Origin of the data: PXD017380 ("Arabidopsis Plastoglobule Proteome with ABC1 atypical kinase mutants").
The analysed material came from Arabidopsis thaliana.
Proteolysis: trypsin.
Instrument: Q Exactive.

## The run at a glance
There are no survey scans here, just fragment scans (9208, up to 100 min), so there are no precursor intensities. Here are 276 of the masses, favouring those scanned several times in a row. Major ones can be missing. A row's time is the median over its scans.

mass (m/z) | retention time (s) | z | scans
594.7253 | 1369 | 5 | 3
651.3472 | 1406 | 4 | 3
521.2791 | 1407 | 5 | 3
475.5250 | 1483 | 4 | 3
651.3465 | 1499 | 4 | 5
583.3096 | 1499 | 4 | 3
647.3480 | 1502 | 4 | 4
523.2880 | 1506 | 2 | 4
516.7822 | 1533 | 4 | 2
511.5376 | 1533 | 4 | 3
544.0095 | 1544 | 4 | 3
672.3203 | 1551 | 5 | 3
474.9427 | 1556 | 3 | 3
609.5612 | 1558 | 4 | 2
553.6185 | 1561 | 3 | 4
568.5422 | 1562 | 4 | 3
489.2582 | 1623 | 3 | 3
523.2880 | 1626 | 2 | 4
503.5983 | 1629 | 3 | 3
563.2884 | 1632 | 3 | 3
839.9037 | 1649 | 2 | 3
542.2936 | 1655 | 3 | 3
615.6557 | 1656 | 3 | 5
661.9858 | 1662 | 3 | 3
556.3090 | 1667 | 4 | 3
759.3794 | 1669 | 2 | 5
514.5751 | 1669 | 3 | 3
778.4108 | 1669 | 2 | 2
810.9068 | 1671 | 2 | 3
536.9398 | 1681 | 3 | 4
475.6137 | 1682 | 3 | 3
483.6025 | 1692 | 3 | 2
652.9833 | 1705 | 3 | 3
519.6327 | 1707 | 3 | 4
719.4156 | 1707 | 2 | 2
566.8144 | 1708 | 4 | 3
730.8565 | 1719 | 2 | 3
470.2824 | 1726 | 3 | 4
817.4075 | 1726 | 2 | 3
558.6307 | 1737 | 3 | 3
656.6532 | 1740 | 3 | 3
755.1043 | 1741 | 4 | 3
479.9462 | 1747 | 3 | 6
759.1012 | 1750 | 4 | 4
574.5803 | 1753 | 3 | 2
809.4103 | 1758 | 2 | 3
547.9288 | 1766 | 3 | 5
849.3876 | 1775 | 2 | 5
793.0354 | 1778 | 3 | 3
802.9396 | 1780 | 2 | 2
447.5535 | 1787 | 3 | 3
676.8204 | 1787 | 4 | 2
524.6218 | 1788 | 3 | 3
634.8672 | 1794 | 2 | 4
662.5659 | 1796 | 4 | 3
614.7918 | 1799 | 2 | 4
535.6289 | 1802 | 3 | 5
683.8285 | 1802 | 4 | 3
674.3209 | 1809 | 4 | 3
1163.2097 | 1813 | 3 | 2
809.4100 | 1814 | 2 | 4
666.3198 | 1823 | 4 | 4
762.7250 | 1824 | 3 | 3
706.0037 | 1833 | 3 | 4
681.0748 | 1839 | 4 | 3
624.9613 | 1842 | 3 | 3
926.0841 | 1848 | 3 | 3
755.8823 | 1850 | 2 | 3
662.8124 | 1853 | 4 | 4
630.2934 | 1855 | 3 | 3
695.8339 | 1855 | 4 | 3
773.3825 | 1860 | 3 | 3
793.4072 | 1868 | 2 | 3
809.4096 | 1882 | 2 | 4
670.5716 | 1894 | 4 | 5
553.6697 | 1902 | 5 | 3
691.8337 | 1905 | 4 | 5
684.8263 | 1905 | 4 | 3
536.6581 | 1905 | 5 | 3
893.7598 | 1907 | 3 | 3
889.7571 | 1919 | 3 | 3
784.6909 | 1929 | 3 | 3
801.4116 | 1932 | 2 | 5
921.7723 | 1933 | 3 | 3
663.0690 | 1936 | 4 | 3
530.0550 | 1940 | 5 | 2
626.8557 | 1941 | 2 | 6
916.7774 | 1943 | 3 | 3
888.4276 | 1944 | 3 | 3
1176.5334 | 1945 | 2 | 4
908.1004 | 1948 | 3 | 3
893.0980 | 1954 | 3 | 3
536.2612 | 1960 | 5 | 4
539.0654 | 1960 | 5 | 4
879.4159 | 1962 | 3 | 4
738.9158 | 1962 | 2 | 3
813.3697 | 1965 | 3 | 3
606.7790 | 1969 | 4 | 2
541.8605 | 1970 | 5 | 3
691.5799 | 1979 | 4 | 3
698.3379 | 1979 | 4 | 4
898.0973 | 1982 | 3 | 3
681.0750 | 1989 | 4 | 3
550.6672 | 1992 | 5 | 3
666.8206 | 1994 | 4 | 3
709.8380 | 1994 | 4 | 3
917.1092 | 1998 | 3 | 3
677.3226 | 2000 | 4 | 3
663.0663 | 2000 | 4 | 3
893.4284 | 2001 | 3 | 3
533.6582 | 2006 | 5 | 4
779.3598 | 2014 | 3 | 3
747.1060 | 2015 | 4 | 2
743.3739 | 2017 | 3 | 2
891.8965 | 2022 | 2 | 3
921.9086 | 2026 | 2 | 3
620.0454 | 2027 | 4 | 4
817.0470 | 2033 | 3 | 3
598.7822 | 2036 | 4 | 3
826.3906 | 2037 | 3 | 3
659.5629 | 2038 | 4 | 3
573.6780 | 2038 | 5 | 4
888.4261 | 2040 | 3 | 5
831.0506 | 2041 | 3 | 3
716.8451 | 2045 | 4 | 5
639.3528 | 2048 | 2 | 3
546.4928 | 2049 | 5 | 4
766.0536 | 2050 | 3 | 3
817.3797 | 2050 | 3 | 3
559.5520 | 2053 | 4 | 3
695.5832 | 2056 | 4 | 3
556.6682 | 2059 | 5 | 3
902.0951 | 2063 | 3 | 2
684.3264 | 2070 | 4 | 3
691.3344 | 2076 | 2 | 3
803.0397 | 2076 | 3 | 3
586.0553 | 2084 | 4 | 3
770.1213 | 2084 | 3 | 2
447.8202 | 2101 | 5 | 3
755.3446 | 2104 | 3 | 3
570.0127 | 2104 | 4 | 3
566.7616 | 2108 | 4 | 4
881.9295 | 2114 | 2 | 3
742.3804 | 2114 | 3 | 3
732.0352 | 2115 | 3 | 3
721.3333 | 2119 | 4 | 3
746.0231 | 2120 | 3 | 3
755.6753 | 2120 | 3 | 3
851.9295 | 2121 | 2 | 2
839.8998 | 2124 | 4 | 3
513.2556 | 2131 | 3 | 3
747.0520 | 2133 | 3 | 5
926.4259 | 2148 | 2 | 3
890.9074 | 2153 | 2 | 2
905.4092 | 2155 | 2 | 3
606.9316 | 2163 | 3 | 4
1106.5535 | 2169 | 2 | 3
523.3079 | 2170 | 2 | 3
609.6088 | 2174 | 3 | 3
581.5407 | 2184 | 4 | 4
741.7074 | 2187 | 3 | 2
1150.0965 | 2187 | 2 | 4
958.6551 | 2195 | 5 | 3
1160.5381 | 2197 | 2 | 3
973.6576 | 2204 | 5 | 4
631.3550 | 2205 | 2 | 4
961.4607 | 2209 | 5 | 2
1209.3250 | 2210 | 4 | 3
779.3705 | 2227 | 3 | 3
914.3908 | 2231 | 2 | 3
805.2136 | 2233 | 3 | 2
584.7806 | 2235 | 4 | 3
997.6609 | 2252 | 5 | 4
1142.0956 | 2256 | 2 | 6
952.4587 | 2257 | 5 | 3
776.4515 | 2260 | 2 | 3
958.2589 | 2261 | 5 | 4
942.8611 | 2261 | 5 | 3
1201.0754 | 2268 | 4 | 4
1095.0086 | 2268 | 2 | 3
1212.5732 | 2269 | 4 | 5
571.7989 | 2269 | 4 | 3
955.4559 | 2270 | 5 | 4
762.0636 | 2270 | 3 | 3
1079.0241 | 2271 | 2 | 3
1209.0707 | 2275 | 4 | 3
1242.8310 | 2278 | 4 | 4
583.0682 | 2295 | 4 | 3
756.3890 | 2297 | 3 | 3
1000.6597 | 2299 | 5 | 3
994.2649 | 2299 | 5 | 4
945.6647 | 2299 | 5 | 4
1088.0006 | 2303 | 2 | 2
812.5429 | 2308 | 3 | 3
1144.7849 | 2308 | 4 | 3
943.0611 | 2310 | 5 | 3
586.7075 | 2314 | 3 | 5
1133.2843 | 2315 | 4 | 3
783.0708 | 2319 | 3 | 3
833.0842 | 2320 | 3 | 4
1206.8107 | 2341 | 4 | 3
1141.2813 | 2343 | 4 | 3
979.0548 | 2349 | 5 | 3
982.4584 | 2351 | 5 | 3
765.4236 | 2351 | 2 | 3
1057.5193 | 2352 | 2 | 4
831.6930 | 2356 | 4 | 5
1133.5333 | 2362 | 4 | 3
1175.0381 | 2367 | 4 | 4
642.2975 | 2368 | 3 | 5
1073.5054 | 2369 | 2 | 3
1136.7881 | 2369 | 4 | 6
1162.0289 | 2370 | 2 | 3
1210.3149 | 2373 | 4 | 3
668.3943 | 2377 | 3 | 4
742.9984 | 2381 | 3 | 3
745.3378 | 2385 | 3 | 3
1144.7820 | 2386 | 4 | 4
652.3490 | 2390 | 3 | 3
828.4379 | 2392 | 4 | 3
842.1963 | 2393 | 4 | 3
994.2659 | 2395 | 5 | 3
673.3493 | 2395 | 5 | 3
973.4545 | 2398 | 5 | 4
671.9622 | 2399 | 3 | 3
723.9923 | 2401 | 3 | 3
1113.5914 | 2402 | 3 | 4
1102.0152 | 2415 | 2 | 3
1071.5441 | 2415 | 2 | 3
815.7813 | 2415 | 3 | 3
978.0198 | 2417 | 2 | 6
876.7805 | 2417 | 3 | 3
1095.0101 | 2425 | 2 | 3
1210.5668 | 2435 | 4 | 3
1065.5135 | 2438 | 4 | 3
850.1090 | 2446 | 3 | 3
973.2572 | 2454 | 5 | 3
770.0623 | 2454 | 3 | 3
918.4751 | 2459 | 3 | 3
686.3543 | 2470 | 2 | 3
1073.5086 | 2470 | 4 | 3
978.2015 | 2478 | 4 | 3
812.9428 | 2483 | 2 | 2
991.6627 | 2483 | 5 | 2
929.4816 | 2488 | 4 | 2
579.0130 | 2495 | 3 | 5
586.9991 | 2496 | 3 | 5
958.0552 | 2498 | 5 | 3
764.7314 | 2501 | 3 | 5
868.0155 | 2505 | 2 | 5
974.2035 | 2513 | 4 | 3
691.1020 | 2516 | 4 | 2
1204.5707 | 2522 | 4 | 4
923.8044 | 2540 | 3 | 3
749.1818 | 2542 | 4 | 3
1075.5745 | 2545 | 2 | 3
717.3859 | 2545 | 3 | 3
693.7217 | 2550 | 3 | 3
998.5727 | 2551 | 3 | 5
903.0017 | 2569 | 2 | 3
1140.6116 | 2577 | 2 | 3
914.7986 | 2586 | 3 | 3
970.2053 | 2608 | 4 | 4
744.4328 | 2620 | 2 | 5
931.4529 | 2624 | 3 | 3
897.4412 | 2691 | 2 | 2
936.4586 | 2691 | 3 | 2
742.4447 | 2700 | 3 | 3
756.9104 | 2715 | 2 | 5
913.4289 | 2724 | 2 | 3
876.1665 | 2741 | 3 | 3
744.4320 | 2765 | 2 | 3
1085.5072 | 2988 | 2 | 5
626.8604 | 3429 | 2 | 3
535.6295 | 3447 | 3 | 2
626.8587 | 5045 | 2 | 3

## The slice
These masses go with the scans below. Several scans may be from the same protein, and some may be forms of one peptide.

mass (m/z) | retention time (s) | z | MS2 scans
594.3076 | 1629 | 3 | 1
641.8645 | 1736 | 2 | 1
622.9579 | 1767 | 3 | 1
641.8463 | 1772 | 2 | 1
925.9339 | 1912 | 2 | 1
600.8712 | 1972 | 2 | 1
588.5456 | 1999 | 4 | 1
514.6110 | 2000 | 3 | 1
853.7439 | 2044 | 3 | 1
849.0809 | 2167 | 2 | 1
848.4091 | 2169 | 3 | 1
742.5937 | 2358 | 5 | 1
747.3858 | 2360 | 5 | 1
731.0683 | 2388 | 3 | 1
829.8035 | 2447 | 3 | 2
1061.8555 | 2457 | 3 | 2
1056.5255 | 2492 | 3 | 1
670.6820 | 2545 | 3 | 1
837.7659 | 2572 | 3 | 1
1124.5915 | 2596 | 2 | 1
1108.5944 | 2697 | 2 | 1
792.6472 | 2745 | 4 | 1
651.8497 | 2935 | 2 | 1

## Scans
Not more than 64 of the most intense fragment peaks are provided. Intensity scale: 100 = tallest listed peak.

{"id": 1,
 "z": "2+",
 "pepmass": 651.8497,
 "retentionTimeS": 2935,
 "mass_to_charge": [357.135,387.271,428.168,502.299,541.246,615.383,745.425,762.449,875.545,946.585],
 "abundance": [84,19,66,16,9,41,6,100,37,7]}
Suggested sequence: (-17.03)-QMNALFLDLVR [almost certain]
Marked peaks: y3 = 387.271, b4 = 428.168, y4 = 502.299, b5 = 541.246, y5 = 615.383, y6-NH3 = 745.425, y6 = 762.449, y7 = 875.545, y8 = 946.585

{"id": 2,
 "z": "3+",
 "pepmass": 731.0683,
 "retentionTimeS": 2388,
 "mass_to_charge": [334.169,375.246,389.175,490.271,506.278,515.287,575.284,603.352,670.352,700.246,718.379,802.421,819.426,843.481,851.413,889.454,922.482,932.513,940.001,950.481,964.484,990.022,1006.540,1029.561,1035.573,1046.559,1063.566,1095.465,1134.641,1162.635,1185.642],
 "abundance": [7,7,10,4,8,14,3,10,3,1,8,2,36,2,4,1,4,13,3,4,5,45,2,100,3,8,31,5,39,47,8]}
Suggested sequence: VLTMERLYGVPLTDLDSIR [almost certain]
Marked peaks: y4 = 490.271, y9-H2O 2+ = 506.278, y9 2+ = 515.287, y5 = 603.352, y6 = 718.379, y7 = 819.426, b7 = 843.481, y8 = 932.513, y17 2+ = 990.022, b8 = 1006.540, y9 = 1029.561, a9 = 1035.573, y18 2+ = 1046.559, b9 = 1063.566, a10 = 1134.641, b10 = 1162.635, y11 = 1185.642

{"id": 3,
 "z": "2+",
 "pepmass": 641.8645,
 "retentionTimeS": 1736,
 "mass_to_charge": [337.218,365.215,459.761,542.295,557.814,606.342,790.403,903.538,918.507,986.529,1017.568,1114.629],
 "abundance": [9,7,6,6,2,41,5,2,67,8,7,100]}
Suggested sequence: APPVPFEEIRK [highly likely]
Marked peaks: b4 = 365.215, y7 2+ = 459.761, y9 2+ = 557.814, y10 2+ = 606.342, y7 = 918.507, y8 = 1017.568, y9 = 1114.629

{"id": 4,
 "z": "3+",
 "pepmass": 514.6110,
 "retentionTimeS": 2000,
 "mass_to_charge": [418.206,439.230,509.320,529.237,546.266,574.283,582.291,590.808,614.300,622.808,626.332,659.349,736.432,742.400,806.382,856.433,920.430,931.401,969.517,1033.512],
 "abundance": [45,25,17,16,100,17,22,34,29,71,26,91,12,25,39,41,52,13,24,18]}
Suggested sequence: LLAPNLNM(+15.99)LQDQR [almost certain]
Marked peaks: y3 = 418.206, internal-PNLN = 439.230, y4-NH3 = 529.237, y4 = 546.266, y9 2+ = 574.283, y10-CH4SO 2+ = 590.808, y10-NH3 2+ = 614.300, y10 2+ = 622.808, y5 = 659.349, b7 = 736.432, y6 = 806.382, y7-CH4SO = 856.433, y7 = 920.430, y8-CH4SO = 969.517, y8 = 1033.512

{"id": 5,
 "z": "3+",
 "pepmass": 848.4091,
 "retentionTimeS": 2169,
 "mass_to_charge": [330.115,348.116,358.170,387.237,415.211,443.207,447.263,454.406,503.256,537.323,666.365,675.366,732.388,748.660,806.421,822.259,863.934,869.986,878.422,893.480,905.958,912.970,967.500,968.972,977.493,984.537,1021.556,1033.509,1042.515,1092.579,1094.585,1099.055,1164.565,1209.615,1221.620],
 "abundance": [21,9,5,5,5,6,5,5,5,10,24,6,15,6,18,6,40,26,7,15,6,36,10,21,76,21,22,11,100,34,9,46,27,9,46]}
Suggested sequence: ESMLEEVDFNKEAQNIESFKR [almost certain]
Marked peaks: b3-H2O = 330.115, b3 = 348.116, y4 = 537.323, y5 = 666.365, y11 2+ = 675.366, y12 2+ = 732.388, y7 = 893.480, y15 2+ = 912.970, y16-NH3 2+ = 968.972, y16 2+ = 977.493, y8 = 1021.556, y17-NH3 2+ = 1033.509, y9 = 1092.579, y10 = 1221.620

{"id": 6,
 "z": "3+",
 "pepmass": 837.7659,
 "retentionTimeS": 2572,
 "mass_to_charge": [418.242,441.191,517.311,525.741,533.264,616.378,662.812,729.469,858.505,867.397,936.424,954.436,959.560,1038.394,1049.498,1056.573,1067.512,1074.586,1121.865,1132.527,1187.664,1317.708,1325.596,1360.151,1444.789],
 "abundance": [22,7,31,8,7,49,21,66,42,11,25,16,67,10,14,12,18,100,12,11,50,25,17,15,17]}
Suggested sequence: DLEKM(+15.99)FSSIQELDTEIVVATAR [almost certain]
Marked peaks: y4 = 418.242, y5 = 517.311, b9-NH3 2+ = 525.741, y6 = 616.378, b11 2+ = 662.812, y7 = 729.469, y8 = 858.505, b7 = 867.397, b8-H2O = 936.424, b8 = 954.436, y9 = 959.560, b9-H2O = 1049.498, y10-H2O = 1056.573, b9 = 1067.512, y10 = 1074.586, y11 = 1187.664, y13 = 1444.789

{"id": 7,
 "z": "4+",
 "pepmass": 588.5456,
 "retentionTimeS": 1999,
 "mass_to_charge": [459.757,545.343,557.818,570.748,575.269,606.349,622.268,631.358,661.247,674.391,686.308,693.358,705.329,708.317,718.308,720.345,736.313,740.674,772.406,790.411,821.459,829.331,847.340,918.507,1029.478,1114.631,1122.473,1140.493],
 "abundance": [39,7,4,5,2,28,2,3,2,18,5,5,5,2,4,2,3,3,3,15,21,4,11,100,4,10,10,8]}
Compared with scan 3, the neutral mass is about 1068.44 Da heavier. Shared peaks include that scan's y7, y7 2+, y9, y9 2+ and y10 2+.
Suggested sequence: EFQNC(+57.02)FDKAPPVPFEEIRK [highly likely]
Marked peaks: y7 2+ = 459.757, y4 = 545.343, y9 2+ = 557.818, b9 2+ = 570.748, y10 2+ = 606.349, b5-H2O = 661.247, y5 = 674.391, b12-H2O 2+ = 708.317, internal-PFEEIR = 772.406, y6 = 821.459, y7 = 918.507, y9 = 1114.631, b9-H2O = 1122.473, b9 = 1140.493

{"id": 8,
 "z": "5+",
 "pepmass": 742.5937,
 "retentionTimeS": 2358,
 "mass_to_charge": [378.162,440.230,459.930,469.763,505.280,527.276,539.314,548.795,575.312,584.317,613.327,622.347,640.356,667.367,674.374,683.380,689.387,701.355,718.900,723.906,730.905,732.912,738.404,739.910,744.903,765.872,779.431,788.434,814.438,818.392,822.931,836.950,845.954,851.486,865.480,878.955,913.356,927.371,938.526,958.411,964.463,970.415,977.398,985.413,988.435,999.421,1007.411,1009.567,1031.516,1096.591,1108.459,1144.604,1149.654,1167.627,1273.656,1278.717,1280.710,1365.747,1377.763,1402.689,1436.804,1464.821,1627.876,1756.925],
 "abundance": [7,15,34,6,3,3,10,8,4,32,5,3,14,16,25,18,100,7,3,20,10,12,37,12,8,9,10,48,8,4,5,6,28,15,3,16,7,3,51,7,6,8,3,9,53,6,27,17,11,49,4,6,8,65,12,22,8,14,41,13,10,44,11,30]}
Suggested sequence: ILQEELGRPIESVYEYVDPTPIASASIAQVHGAR [almost certain]
Marked peaks: y4 = 440.230, y14 3+ = 459.930, y9 2+ = 469.763, y10 2+ = 505.280, y5 = 539.314, y11 2+ = 548.795, y12-H2O 2+ = 575.312, y12 2+ = 584.317, b5 = 613.327, y6 = 667.367, b12-H2O 2+ = 674.374, b12 2+ = 683.380, y14 2+ = 689.387, b13-H2O 2+ = 723.906, y15-H2O 2+ = 730.905, b13 2+ = 732.912, y7 = 738.404, y15 2+ = 739.910, y16-H2O 2+ = 779.431, y16 2+ = 788.434, b14 2+ = 814.438, y17-H2O 2+ = 836.950, y17 2+ = 845.954, y8 = 851.486, b15 2+ = 878.955, y9 = 938.526, y10 = 1009.567, y11 = 1096.591, b10 = 1149.654, y12 = 1167.627, b11 = 1278.717, y13 = 1280.710, b12 = 1365.747, y14 = 1377.763, b13 = 1464.821, b14 = 1627.876, b15 = 1756.925

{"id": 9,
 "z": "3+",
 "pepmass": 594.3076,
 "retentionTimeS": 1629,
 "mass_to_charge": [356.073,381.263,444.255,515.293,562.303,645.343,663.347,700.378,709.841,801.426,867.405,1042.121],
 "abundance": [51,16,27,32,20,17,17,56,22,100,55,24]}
Suggested sequence: RYLETM(+15.99)GLTGQATAPR [highly likely]
Marked peaks: y4 = 444.255, y5 = 515.293, b4 = 562.303, b5-H2O = 645.343, b5 = 663.347, y7 = 700.378, y8 = 801.426, b7 = 867.405

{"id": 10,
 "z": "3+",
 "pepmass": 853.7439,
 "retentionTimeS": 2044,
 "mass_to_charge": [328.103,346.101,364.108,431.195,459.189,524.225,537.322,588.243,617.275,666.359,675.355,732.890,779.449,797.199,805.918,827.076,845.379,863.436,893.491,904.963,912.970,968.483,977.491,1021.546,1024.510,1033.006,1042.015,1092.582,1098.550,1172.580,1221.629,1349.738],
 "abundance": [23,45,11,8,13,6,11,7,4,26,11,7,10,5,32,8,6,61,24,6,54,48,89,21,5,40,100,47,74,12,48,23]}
Compared with scan 5, this peptide measures about 16.00 Da heavier. The peaks in common include that scan's y5, y7, y8, y9, y10, y11 2+, y15 2+ and y16 2+.
Suggested sequence: ESM(+15.99)LEEVDFNKEAQNIESFKR [almost certain]
Marked peaks: b4-H2O = 459.189, y4 = 537.322, b5-H2O = 588.243, y5 = 666.359, y11 2+ = 675.355, y6 = 779.449, y13 2+ = 805.918, y14 2+ = 863.436, y7 = 893.491, y15 2+ = 912.970, y16-H2O 2+ = 968.483, y16 2+ = 977.491, y8 = 1021.546, y17-H2O 2+ = 1033.006, y17 2+ = 1042.015, y9 = 1092.582, y18 2+ = 1098.550, y10 = 1221.629, y11 = 1349.738

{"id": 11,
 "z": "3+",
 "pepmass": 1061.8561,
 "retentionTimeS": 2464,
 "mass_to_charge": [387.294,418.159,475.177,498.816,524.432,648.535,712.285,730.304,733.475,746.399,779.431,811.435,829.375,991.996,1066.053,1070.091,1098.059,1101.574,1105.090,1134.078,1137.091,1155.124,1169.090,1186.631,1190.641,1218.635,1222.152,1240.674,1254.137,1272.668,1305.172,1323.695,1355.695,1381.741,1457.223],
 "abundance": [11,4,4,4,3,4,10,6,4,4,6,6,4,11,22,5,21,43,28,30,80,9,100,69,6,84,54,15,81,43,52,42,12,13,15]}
Suggested sequence: GTNSDTTAVAANVVM(+15.99)DERQM(+15.99)NALFLDLVR [about even]
Marked peaks: internal-TNSD = 418.159, b5 = 475.177, b8-H2O = 730.304, y12 2+ = 746.399, b9-H2O = 829.375, y18-CH4SO 2+ = 1066.053, y18 2+ = 1098.059, y20-CH4SO 2+ = 1137.091, y20 2+ = 1169.090, y21-CH4SO 2+ = 1186.631, y10-NH3 = 1190.641, y21 2+ = 1218.635, y22 2+ = 1254.137

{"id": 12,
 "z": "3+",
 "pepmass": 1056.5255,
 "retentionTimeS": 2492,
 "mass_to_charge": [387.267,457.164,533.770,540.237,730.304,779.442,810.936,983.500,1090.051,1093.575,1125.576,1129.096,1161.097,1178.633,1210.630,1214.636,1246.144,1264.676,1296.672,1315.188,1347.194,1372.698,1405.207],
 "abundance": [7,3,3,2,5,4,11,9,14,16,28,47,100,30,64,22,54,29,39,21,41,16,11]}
Suggested sequence: GTNSDTTAVAANVVMDERQM(+15.99)NALFLDLVR [more likely than not]; GTNSDTTAVAANVVM(+15.99)DERQMNALFLDLVR [less likely]
Marked peaks (best match): y3 = 387.267, b5-H2O = 457.164, b8-H2O = 730.304, y13 2+ = 810.936, y16 2+ = 983.500, y18 2+ = 1090.051, y19-CH4SO 2+ = 1093.575, y19 2+ = 1125.576, y20-CH4SO 2+ = 1129.096, y20 2+ = 1161.097, y21-CH4SO 2+ = 1178.633, y21 2+ = 1210.630, y22 2+ = 1246.144, y23-CH4SO 2+ = 1264.676, y23 2+ = 1296.672, y24-CH4SO 2+ = 1315.188, y24 2+ = 1347.194

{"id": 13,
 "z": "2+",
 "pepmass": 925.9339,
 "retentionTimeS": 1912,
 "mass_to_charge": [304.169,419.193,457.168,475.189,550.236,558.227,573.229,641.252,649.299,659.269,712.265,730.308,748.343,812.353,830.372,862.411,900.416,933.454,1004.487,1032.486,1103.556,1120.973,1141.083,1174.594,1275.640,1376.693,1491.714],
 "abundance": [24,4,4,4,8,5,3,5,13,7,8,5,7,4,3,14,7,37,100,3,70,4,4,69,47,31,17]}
Suggested sequence: GTNSDTTAVAANVVMDER [almost certain]
Marked peaks: y3 = 419.193, b5-H2O = 457.168, internal-VMDE = 475.189, y4 = 550.236, y5 = 649.299, b7-H2O = 659.269, b8-H2O = 730.308, y7 = 862.411, b10-H2O = 900.416, y8 = 933.454, y9 = 1004.487, y10 = 1103.556, y11 = 1174.594, y12 = 1275.640, y13 = 1376.693, y14 = 1491.714

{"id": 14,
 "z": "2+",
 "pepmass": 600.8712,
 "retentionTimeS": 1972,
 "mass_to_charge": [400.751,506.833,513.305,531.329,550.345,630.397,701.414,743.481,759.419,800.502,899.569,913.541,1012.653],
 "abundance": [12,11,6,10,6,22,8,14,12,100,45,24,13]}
Suggested sequence: TSLVGIVKDIR [almost certain]
Marked peaks: y7 2+ = 400.751, y9 2+ = 506.833, y4 = 531.329, y10 2+ = 550.345, y5 = 630.397, y6 = 743.481, y7 = 800.502, y8 = 899.569, b9 = 913.541, y9 = 1012.653

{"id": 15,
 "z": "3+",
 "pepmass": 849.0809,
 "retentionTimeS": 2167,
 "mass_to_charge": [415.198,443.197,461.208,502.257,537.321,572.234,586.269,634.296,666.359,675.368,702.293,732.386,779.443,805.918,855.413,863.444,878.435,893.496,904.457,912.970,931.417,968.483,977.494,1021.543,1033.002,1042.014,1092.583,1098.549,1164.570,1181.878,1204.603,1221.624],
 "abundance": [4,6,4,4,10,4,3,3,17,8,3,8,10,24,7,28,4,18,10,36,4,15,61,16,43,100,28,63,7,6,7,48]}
Suggested sequence: ESMLEEVDFNKEAQNIESFKR selected as M+2 [almost certain]
Marked peaks: b4-H2O = 443.197, b4 = 461.208, y4 = 537.321, b5-H2O = 572.234, y5 = 666.359, y11 2+ = 675.368, y12 2+ = 732.386, y6 = 779.443, y13 2+ = 805.918, y14 2+ = 863.444, y7 = 893.496, y15-NH3 2+ = 904.457, y15 2+ = 912.970, y16-H2O 2+ = 968.483, y16 2+ = 977.494, y8 = 1021.543, y17-H2O 2+ = 1033.002, y17 2+ = 1042.014, y9 = 1092.583, y18 2+ = 1098.549, y10-NH3 = 1204.603, y10 = 1221.624

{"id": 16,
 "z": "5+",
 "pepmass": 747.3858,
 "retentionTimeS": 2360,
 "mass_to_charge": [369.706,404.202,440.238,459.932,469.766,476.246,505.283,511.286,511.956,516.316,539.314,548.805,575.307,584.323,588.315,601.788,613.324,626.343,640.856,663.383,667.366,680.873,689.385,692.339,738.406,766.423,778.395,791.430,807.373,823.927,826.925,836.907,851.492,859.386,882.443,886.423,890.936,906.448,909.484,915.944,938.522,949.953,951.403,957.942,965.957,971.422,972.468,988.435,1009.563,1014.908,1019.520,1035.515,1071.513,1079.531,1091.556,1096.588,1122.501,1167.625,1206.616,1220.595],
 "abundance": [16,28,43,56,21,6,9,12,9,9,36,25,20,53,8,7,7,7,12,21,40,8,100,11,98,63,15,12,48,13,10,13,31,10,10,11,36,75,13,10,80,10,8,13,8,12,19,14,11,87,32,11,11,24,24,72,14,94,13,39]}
Suggested sequence: ILQEELGRPIESVYEYVDPTPIASASIAQVHGAR + an aluminium ion in place of three protons (+23.958 Da) (site open) [about even]
Marked peaks: y7 2+ = 369.706, y4 = 440.238, y14 3+ = 459.932, y9 2+ = 469.766, y10 2+ = 505.283, y5 = 539.314, y11 2+ = 548.805, y12-H2O 2+ = 575.307, y12 2+ = 584.323, y13 2+ = 640.856, y6 = 667.366, y14-NH3 2+ = 680.873, y14 2+ = 689.385, y7 = 738.406, b7 = 807.373, y8 = 851.492, b15-NH3 2+ = 882.443, b15 2+ = 890.936, y9 = 938.522, b16 2+ = 972.468, y10 = 1009.563, b18 2+ = 1079.531, y11 = 1096.588, y12 = 1167.625

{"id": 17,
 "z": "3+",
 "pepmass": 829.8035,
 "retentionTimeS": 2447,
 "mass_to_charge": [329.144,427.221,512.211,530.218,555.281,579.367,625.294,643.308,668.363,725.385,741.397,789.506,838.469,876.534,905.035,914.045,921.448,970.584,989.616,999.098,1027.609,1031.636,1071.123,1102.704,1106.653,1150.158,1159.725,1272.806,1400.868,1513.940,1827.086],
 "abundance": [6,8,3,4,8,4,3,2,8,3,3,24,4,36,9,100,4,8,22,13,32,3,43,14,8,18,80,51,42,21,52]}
Suggested sequence: STSASGGLPSELQLGLLSPLYLRK [almost certain]
Marked peaks: b4-H2O = 329.144, internal-LPSE = 427.221, b7-H2O = 530.218, internal-PSELQ = 555.281, y4 = 579.367, b8-H2O = 643.308, internal-PSELQL = 668.363, y6 = 789.506, y7 = 876.534, y16-H2O 2+ = 905.035, y16 2+ = 914.045, y17 2+ = 970.584, y8 = 989.616, y18 2+ = 999.098, y19 2+ = 1027.609, y20 2+ = 1071.123, y9 = 1102.704, y21 2+ = 1106.653, y22 2+ = 1150.158, y10 = 1159.725, y11 = 1272.806, y12 = 1400.868, y13 = 1513.940, y16 = 1827.086

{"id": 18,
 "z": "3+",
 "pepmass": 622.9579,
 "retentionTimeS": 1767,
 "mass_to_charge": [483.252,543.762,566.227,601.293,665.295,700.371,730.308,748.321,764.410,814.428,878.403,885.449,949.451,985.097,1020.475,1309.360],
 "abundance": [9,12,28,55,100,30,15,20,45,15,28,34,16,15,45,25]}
Relative to scan 13, this peptide measures about 16.00 Da heavier. Shifted by that mass: scan 13's y4 to 566.227, y5 to 665.295, y7 to 878.403, y8 to 949.451, y9 to 1020.475.
Suggested sequence: GTNSDTTAVAANVVM(+15.99)DER [highly likely]
Marked peaks: y4 = 566.227, y5-CH4SO = 601.293, y5 = 665.295, y6-CH4SO = 700.371, b8-H2O = 730.308, b8 = 748.321, y7 = 878.403, y8-CH4SO = 885.449, y8 = 949.451, y9 = 1020.475

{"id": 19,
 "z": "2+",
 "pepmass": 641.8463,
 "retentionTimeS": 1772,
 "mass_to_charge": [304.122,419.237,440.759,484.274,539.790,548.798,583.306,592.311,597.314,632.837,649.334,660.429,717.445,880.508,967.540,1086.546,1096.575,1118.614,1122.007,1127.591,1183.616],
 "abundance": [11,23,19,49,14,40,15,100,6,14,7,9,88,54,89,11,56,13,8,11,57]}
Suggested sequence: VSESYGLKFPR [almost certain]
Marked peaks: y3 = 419.237, y7 2+ = 440.759, y8 2+ = 484.274, y9-H2O 2+ = 539.790, y9 2+ = 548.798, y10-H2O 2+ = 583.306, y10 2+ = 592.311, parent-H2O 2+ = 632.837, y5 = 660.429, y6 = 717.445, y7 = 880.508, y8 = 967.540, y9 = 1096.575, y10 = 1183.616

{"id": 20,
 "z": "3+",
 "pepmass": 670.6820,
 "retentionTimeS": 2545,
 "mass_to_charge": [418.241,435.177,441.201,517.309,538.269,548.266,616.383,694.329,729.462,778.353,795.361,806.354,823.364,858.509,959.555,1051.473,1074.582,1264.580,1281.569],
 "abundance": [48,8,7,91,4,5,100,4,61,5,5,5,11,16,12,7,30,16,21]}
Relative to scan 6, the neutral mass is about 501.25 Da lighter. Recurring here: that scan's y4, y5, y6, y7, y8, y9 and y10.
Suggested sequence: MFSSIQELDTEIVVATAR [almost certain]
Marked peaks: y4 = 418.241, y5 = 517.309, y6 = 616.383, b6 = 694.329, y7 = 729.462, b7 = 823.364, y8 = 858.509, y9 = 959.555, b9 = 1051.473, y10 = 1074.582, b11 = 1281.569

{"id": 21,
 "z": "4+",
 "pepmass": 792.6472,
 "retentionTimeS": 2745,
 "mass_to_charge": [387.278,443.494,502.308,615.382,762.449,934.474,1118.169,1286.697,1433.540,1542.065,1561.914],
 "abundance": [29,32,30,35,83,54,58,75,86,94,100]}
Suggested sequence: GTNSDTTAVAANVVM(+15.99)DERQMNALFLDLVR [less likely]; GTNSDTTAVAANVVMDERQM(+15.99)NALFLDLVR [less likely]
Marked peaks (best match): y3 = 387.278, y4 = 502.308, y5 = 615.382, y6 = 762.449

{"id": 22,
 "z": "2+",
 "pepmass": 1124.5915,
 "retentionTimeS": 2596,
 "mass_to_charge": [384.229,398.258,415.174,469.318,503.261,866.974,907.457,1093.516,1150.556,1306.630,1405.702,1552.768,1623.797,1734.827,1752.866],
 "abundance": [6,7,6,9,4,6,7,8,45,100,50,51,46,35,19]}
Suggested sequence: LVQGVQAFVGVGGEW(+31.99)LNDLSK [less likely]
Marked peaks: y7 = 907.457, y9 = 1093.516, y10 = 1150.556, y12 = 1306.630, y13 = 1405.702, y14 = 1552.768, y15 = 1623.797, y16-NH3 = 1734.827

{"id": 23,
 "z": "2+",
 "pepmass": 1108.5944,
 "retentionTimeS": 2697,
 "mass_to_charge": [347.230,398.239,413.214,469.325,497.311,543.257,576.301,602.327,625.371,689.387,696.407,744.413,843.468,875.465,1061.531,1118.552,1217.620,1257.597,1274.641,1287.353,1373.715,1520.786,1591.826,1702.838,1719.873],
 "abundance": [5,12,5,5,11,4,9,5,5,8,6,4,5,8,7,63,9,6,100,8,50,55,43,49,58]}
Suggested sequence: LVQGVQAFVGVGGEWLNDLSK [almost certain]
Marked peaks: y3 = 347.230, b4 = 398.239, internal-QGVQ = 413.214, b5 = 497.311, internal-EWLN = 543.257, y5 = 576.301, b6 = 625.371, y6 = 689.387, b7 = 696.407, b8 = 843.468, y7 = 875.465, y9 = 1061.531, y10 = 1118.552, y11 = 1217.620, y12 = 1274.641, y13 = 1373.715, y14 = 1520.786, y15 = 1591.826, y16-NH3 = 1702.838, y16 = 1719.873

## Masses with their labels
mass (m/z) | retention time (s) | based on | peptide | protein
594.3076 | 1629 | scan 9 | RYLETM(+15.99)GLTGQATAPR | At5g05200
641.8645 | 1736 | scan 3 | APPVPFEEIRK | At5g05200
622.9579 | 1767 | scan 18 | GTNSDTTAVAANVVM(+15.99)DER | At5g05200
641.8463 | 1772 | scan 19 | VSESYGLKFPR | At5g05200
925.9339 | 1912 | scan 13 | GTNSDTTAVAANVVMDER | At5g05200
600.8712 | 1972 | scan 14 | TSLVGIVKDIR | At5g05200
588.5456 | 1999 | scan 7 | EFQNC(+57.02)FDKAPPVPFEEIRK | At5g05200
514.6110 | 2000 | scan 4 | LLAPNLNM(+15.99)LQDQR | At5g05200
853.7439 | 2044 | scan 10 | ESM(+15.99)LEEVDFNKEAQNIESFKR | At5g05200
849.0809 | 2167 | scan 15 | ESMLEEVDFNKEAQNIESFKR selected as M+2 | At5g05200
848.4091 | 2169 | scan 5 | ESMLEEVDFNKEAQNIESFKR | At5g05200
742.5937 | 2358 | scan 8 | ILQEELGRPIESVYEYVDPTPIASASIAQVHGAR | At5g05200
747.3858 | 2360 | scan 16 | ILQEELGRPIESVYEYVDPTPIASASIAQVHGAR + an aluminium ion in place of three protons (+23.958 Da) (site open) (only a guess) | At5g05200, if the peptide is right
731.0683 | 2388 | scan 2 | VLTMERLYGVPLTDLDSIR | At5g05200
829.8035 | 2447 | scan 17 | STSASGGLPSELQLGLLSPLYLRK | At5g05200
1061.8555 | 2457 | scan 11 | GTNSDTTAVAANVVM(+15.99)DERQM(+15.99)NALFLDLVR (uncertain) | At5g05200, if the peptide is right
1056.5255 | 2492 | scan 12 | GTNSDTTAVAANVVMDERQM(+15.99)NALFLDLVR (site uncertain) | At5g05200
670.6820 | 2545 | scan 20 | MFSSIQELDTEIVVATAR | At5g05200
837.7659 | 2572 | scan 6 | DLEKM(+15.99)FSSIQELDTEIVVATAR | At5g05200
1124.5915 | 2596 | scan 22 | LVQGVQAFVGVGGEW(+31.99)LNDLSK (only a guess) | At5g05200, if the peptide is right
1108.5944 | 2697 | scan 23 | LVQGVQAFVGVGGEWLNDLSK | At5g05200
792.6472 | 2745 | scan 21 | GTNSDTTAVAANVVM(+15.99)DERQMNALFLDLVR (only a guess) | At5g05200, if the peptide is right
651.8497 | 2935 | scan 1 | (-17.03)-QMNALFLDLVR | At5g05200

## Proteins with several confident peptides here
- Scans 1, 2, 3, 4, 5, 6, 7, 8, 9, 10, 12, 13, 14, 15, 17, 18, 19, 20 and 23: 16 peptides of Uncharacterized aarF domain-containing protein kinase At5g05200, chloroplastic (At5g05200, Q9ASX5). These scans cover residues 87-131, 161-213, 258-304, 314-332, 432-493 and 511-523 of its 540 residues. Scans 11, 16, 21 and 22 may belong here too.